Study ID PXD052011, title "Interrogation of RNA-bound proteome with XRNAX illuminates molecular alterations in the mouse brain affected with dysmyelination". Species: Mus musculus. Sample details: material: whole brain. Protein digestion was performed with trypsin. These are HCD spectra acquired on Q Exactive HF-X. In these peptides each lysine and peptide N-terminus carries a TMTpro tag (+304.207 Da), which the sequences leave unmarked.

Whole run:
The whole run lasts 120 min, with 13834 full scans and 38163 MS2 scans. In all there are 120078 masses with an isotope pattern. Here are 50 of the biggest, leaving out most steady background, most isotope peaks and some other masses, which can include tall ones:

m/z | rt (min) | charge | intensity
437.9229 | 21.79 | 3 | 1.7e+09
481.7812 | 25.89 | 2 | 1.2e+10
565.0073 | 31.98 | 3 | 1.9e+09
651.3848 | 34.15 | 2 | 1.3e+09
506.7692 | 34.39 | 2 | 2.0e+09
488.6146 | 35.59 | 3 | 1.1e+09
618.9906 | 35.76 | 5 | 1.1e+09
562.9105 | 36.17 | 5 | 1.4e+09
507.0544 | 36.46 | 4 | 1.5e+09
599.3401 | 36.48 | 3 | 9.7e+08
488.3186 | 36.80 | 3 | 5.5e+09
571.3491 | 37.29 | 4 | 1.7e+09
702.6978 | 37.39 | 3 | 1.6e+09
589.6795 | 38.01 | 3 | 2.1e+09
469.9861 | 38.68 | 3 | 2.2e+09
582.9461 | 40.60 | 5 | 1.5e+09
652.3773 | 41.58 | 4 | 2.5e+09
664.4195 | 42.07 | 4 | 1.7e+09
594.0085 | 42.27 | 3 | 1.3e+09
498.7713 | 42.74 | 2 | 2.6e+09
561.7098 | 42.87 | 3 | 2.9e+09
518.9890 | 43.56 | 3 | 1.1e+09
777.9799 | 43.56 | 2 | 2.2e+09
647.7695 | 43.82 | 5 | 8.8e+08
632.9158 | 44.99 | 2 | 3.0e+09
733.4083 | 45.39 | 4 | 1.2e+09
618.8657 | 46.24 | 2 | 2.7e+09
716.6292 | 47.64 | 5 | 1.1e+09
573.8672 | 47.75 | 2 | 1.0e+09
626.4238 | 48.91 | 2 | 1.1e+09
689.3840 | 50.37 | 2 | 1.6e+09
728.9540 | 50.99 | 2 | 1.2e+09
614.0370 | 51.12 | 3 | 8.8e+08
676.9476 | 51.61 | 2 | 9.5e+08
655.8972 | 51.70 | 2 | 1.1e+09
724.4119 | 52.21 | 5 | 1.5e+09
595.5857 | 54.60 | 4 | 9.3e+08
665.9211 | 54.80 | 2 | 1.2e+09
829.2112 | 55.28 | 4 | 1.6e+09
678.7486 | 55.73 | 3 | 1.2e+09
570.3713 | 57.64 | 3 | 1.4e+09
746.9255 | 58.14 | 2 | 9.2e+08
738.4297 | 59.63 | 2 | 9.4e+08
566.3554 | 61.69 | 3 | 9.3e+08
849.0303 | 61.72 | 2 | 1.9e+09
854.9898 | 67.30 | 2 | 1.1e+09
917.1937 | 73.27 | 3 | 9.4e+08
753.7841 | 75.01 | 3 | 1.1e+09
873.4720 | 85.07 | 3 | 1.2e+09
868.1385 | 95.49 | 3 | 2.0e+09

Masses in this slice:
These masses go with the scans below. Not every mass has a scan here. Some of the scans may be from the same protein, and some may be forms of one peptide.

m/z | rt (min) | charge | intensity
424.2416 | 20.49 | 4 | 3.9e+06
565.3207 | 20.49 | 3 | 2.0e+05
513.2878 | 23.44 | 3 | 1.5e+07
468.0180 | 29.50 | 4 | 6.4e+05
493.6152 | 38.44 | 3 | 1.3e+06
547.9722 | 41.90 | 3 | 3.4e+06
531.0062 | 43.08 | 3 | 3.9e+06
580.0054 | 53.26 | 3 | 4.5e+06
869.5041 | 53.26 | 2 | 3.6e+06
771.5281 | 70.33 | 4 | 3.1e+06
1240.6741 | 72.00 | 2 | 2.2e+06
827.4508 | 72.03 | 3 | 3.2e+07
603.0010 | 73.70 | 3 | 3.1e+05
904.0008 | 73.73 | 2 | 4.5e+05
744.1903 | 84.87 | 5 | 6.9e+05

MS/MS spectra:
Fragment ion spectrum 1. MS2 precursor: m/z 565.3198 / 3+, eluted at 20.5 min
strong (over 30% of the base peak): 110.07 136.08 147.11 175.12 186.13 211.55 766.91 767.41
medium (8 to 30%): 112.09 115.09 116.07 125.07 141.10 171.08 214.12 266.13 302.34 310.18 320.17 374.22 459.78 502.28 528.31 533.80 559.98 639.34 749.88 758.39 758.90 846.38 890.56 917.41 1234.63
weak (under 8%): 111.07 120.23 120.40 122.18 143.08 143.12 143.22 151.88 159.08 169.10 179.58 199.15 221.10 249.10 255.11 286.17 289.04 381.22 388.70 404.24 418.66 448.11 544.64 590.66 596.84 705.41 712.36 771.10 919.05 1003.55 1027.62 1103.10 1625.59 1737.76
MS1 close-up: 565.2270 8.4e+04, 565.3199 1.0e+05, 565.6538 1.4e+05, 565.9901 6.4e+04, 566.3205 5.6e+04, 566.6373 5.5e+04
Peptide: RFGGPVHHQAQR - probable
Peak identities:
mz,ion
110.07,immonium H
112.09,immonium R-NH3
175.12,y1
320.17,y5++
374.22,y3
388.70,y6++
459.78,b6++
502.28,y4
528.31,b7++
596.84,b8++
639.34,y5
705.41,b4-NH3

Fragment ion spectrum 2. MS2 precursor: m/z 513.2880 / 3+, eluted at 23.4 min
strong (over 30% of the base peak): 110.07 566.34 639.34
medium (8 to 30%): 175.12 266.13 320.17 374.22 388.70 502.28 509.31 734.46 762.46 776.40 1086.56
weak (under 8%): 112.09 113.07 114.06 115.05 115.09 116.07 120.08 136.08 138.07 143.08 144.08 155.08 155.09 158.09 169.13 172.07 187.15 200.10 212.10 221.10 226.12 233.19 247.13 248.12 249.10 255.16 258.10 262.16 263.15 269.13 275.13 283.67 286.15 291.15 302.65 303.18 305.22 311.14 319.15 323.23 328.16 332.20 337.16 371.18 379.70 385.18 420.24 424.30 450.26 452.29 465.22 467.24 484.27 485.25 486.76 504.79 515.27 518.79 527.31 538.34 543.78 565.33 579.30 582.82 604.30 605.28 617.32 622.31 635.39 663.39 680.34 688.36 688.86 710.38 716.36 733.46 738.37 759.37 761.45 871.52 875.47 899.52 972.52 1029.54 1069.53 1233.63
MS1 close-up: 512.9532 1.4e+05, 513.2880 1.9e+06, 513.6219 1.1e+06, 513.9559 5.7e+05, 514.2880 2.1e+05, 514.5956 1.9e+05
Compared with scan 1, the neutral mass is about 156.10 Da lighter. Recurring here: that scan's y1, y3, y4, y5, y5++ and y6++. Shifted by that mass, divided by the ion's charge: that scan's b7++ to 450.26 (b6++ here), b8++ to 518.79 (b7++ here).
Peptide: FGGPVHHQAQR - secure
Peak identities:
mz,ion
110.07,immonium H
112.09,immonium R-NH3
120.08,immonium F
155.08,internal-GP
158.09,y1-NH3
175.12,y1
200.10,internal-QA
212.10,internal-GGP
247.13,internal-HH-CO
266.13,internal-HQ
275.13,internal-HH
286.15,y2-NH3
303.18,y2
320.17,y5++
328.16,internal-QAQ
337.16,internal-HQA
374.22,y3
388.70,y6++
450.26,b6++
465.22,internal-HQAQ
484.27,y4-H2O
485.25,y4-NH3
486.76,y8++
502.28,y4
515.27,y9++
518.79,b7++
538.34,a3
543.78,y10++
566.34,b3
582.82,b8++
622.31,y5-NH3
639.34,y5
663.39,b4
759.37,y6-NH3
762.46,b5
776.40,y6
875.47,y7
899.52,b6
972.52,y8
1029.54,y9
1069.53,y10-NH3
1086.56,y10

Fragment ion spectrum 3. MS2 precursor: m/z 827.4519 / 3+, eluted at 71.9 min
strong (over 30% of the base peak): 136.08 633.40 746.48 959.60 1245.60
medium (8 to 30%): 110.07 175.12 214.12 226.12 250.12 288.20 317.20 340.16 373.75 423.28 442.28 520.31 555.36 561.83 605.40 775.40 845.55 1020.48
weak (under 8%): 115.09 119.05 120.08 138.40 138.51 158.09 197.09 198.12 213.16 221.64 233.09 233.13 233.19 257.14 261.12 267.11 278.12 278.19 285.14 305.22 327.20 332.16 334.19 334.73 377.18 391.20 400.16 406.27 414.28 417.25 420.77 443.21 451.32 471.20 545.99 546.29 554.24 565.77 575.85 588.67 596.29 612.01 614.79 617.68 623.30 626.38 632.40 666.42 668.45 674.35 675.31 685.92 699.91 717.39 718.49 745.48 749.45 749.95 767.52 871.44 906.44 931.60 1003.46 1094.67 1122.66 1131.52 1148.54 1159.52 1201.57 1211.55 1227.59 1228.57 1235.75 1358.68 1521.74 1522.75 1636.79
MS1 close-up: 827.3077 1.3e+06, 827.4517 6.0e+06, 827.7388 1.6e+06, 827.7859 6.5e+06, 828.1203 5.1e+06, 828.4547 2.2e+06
Peptide: TNLIVNYLPQNMTQEELR - secure
Peak identities:
mz,ion
136.08,immonium Y
158.09,y1-NH3
175.12,y1
198.12,internal-PQ-CO
213.16,internal-IV
214.12,internal-VN
226.12,internal-PQ
250.12,internal-NY-CO
278.12,internal-NY
288.20,y2
305.22,intact tag
327.20,internal-IVN
340.16,internal-PQN
377.18,internal-VNY
391.20,internal-NYL
417.25,y3
471.20,internal-PQNM
546.29,y4
565.77,y9-H2O++
605.40,a3
614.79,y10-NH3++
623.30,y10++
633.40,b3
674.35,y5
746.48,b4
775.40,y6
845.55,b5
906.44,y7
931.60,a6
959.60,b6
1003.46,y8-NH3
1020.48,y8
1094.67,a7
1122.66,b7
1131.52,y9-NH3
1148.54,y9
1227.59,y10-H2O
1228.57,y10-NH3
1235.75,b8
1245.60,y10
1358.68,y11
1521.74,y12
1522.75,y12 isotope

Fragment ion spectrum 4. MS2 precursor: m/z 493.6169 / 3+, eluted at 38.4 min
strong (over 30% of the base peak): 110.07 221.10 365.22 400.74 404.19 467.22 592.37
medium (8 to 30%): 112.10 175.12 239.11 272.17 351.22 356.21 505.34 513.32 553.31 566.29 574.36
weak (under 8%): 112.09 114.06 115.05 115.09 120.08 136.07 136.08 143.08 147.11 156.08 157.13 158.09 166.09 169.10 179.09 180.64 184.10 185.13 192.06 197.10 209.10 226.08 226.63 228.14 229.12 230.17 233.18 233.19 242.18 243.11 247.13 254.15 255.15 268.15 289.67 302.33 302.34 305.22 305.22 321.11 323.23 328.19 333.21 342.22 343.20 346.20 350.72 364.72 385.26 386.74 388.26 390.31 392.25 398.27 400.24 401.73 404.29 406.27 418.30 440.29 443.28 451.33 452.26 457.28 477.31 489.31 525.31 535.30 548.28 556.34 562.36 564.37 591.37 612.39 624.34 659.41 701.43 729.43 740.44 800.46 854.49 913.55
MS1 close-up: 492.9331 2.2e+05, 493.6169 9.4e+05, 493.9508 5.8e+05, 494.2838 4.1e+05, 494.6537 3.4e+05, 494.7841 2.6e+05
Peptide: M[+15.9949]TANQVQIPR as its M+1 isotope - probable
Peak identities:
mz,ion
112.09,immonium R-NH3
158.09,y1-NH3
175.12,y1
255.15,y2-NH3
272.17,y2
305.22,intact tag
385.26,y3
513.32,y4
525.31,a2
535.30,b2-H2O
612.39,y5
624.34,b3
740.44,y6
854.49,y7

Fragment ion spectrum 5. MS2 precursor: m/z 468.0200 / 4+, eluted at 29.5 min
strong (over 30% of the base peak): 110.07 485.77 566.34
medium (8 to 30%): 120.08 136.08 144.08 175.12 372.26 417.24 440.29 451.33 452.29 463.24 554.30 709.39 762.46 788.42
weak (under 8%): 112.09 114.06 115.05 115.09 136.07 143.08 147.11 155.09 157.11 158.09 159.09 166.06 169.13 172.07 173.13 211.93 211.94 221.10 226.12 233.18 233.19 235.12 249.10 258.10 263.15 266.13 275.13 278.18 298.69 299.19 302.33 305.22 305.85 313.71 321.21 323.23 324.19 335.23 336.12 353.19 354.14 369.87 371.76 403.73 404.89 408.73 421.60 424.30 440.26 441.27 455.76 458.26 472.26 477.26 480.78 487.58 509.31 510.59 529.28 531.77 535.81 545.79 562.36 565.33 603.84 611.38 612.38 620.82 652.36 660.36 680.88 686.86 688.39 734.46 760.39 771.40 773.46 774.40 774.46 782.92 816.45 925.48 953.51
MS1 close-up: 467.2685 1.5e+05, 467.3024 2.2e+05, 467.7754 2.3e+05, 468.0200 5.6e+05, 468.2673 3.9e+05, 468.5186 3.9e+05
Compared with scan 2, the neutral mass is about 331.21 Da heavier. Recurring here: scan 2's b3, b5 and y1. Shifted by that mass, divided by the ion's charge: scan 2's y5++ to 485.77 (y7++ here), y6++ to 554.30 (y8++ here), y8++ to 652.36 (y10++ here), y9++ to 680.88 (y11++ here), y10++ to 709.39 (y12++ here).
Peptide: FGGPVHHQAQR[+28.0313]FR - favoured
Peak identities:
mz,ion
110.07,immonium H
112.09,immonium R-NH3
120.08,immonium F
157.11,y1-H2O
158.09,y1-NH3
175.12,y1
266.13,internal-HQ
275.13,internal-HH
324.19,y7+++
369.87,y8+++
408.73,y6-NH3++
417.24,y6++
477.26,y7-NH3++
485.77,y7++
545.79,y8-NH3++
554.30,y8++
566.34,b3
603.84,y9++
652.36,y10++
680.88,y11++
688.39,y5-NH3
709.39,y12++
734.46,a5
762.46,b5
816.45,y6-NH3
953.51,y7-NH3

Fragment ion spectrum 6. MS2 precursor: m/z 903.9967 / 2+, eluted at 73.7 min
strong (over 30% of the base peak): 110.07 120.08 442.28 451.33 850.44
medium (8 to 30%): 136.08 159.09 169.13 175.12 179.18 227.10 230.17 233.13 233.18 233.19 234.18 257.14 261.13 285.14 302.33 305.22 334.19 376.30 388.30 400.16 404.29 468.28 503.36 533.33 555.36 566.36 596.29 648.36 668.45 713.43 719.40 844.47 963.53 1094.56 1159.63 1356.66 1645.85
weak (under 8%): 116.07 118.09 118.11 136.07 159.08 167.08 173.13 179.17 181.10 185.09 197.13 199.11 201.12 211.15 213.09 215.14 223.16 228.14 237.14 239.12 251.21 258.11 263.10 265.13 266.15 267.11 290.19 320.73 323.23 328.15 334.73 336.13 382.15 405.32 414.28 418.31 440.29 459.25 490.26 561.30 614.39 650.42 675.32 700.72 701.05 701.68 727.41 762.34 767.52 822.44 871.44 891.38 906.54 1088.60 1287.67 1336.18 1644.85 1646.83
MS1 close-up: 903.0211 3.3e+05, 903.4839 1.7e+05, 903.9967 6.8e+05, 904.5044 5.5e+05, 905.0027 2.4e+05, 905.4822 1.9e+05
Peptide: VEDAMLMFDK - secure
Peak identities:
mz,ion
120.08,immonium F
376.30,a1
404.29,b1
451.33,y1
533.33,b2
566.36,y2
648.36,b3
713.43,y3
719.40,b4
844.47,y4
850.44,b5
963.53,b6
1088.60,y6
1094.56,b7
1159.63,y7
1356.66,b9

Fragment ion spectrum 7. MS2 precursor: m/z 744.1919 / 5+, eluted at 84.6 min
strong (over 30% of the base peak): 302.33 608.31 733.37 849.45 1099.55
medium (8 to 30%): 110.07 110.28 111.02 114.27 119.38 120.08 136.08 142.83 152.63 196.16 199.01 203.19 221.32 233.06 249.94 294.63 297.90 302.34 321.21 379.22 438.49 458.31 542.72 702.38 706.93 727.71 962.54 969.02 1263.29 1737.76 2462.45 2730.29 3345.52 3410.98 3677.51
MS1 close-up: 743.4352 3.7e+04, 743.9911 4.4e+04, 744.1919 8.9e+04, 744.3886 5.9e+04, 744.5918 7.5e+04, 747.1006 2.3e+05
Peptide: LHDSISEEGHHYLIFDLVTGGELFEDIVAR as its M+1 isotope - uncertain
Peak identities:
mz,ion
110.07,immonium H
120.08,immonium F
136.08,immonium Y
379.22,b4++
458.31,y4
608.31,b8++
702.38,y6
733.37,b16+++
849.45,y7
962.54,y8
1099.55,b16++

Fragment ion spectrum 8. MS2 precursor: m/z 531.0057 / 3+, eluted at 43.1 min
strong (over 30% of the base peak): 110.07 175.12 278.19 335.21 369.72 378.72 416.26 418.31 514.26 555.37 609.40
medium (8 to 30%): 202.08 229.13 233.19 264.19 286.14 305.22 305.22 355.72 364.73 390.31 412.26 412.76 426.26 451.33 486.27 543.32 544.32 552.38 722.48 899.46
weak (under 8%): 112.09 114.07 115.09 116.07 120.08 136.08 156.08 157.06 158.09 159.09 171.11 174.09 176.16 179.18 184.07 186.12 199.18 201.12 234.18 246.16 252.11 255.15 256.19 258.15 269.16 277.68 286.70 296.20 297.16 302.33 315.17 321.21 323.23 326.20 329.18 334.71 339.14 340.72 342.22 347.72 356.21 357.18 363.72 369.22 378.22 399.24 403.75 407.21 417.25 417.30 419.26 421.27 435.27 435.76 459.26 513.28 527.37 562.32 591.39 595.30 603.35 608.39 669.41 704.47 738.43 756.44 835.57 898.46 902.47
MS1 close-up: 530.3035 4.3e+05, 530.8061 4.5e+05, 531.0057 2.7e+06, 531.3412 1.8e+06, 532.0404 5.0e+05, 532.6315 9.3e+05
Peptide: LHNSLIGTK - secure
Peak identities:
mz,ion
110.07,immonium H
171.11,internal-IG
174.09,internal-NS-CO
184.07,internal-NS-H2O
201.12,internal-SL
202.08,internal-NS
252.11,internal-HN
278.19,b2++
296.20,y3-H2O++
297.16,internal-NSL-H2O
305.22,intact tag
315.17,internal-NSL
326.20,b3-H2O++
335.21,b3++
369.72,b4-H2O++
378.72,b4++
390.31,a1
418.31,b1
426.26,b5-H2O++
435.27,b5++
451.33,y1
527.37,a2
552.38,y2
555.37,b2
591.39,y3-H2O
609.40,y3
669.41,b3
704.47,y4-H2O
722.48,y4
738.43,b4-H2O
756.44,b4
835.57,y5

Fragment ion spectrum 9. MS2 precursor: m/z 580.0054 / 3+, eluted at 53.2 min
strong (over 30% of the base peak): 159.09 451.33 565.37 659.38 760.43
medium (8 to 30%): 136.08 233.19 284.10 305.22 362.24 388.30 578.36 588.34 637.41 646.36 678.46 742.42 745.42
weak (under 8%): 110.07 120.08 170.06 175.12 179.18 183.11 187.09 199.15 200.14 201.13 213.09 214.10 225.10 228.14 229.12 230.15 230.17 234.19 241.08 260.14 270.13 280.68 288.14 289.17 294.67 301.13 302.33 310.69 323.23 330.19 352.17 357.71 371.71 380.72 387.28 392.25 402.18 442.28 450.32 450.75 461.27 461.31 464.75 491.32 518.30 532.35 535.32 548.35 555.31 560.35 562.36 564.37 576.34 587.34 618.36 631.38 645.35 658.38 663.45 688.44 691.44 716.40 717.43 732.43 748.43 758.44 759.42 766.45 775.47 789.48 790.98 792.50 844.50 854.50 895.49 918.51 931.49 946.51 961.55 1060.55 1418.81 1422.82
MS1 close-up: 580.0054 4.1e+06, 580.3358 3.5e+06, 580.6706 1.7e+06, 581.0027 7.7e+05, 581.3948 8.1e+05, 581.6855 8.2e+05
Peptide: GPEATWNLNK - secure
Peak identities:
mz,ion
159.09,immonium W
200.14,internal-NL-CO
228.14,internal-NL
260.14,internal-TW-CO
270.13,internal-TW-H2O
288.14,internal-TW
362.24,b1
402.18,internal-TWN
451.33,y1
548.35,y2-NH3
560.35,a3
565.37,y2
588.34,b3
631.38,a4
659.38,b4
678.46,y3
732.43,a5
742.42,b5-H2O
760.43,b5
775.47,y4-NH3
792.50,y4
918.51,a6
946.51,b6
961.55,y5-NH3
1060.55,b7

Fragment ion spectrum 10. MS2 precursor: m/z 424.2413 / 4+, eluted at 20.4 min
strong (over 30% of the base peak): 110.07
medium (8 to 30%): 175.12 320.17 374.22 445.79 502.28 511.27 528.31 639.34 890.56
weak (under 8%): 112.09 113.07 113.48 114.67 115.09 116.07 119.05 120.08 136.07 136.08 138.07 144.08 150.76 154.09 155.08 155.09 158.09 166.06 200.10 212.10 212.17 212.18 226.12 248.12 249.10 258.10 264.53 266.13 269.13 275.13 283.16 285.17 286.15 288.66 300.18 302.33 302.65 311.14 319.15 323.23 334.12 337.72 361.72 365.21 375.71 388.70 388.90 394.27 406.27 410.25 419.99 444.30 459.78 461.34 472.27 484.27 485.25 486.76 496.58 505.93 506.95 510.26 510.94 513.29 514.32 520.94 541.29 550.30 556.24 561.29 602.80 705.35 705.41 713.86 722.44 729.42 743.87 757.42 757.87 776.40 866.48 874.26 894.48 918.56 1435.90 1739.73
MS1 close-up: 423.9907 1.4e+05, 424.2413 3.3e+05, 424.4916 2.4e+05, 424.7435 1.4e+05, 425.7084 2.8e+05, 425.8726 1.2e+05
The same neutral mass as scan 1, in a different charge state and at about the same time. The peaks in common include that scan's b6++, b7++, y1, y3, y4, y5, y5++ and y6++.
Peptide: RFGGPVHHQAQR - secure
Peak identities:
mz,ion
110.07,immonium H
112.09,immonium R-NH3
120.08,immonium F
155.08,internal-GP
158.09,y1-NH3
175.12,y1
200.10,internal-QA
212.10,internal-GGP
266.13,internal-HQ
275.13,internal-HH
285.17,y2-H2O
286.15,y2-NH3
320.17,y5++
361.72,b4++
374.22,y3
388.70,y6++
410.25,b5++
419.99,prec-NH3++++
459.78,b6++
484.27,y4-H2O
485.25,y4-NH3
486.76,y8++
502.28,y4
528.31,b7++
639.34,y5
705.41,b4-NH3
722.44,b4
776.40,y6
890.56,a6
918.56,b6

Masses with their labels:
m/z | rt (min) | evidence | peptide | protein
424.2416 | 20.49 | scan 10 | RFGGPVHHQAQR | Elavl1
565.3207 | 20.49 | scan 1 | RFGGPVHHQAQR | Elavl1
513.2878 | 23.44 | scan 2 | FGGPVHHQAQR | Elavl1
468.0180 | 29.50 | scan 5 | FGGPVHHQAQR[+28.0313]FR (uncertain) | Elavl1, if the peptide is right
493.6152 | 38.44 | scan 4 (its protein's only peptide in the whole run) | M[+15.9949]TANQVQIPR as its M+1 isotope | Lamp5 (rests on one peptide)
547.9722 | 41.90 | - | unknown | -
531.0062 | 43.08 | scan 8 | LHNSLIGTK | Hdlbp
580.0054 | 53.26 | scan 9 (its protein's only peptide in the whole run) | GPEATWNLNK | Lamp5 (rests on one peptide)
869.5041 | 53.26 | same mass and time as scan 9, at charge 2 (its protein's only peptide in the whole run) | GPEATWNLNK | Lamp5 (rests on one peptide)
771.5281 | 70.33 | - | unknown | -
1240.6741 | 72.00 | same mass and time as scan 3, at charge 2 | TNLIVNYLPQNMTQEELR | Elavl1
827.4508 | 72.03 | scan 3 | TNLIVNYLPQNMTQEELR | Elavl1
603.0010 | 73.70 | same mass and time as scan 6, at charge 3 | VEDAMLMFDK | Msi2
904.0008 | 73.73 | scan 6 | VEDAMLMFDK | Msi2
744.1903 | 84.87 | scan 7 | LHDSISEEGHHYLIFDLVTGGELFEDIVAR as its M+1 isotope (uncertain) | Camk2a, if the peptide is right

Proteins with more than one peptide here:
- Scans 1, 2, 3 and 10: 3 peptides of ELAV-like protein 1 (Elavl1, P70372). These scans cover residues 20-37 and 206-217 of its 326 residues. Scan 5 may belong here too.
- Scans 4 and 9: 2 peptides of Lysosome-associated membrane glycoprotein 5 (Lamp5, Q9D387). These scans cover residues 131-140 and 262-271 of its 280 residues.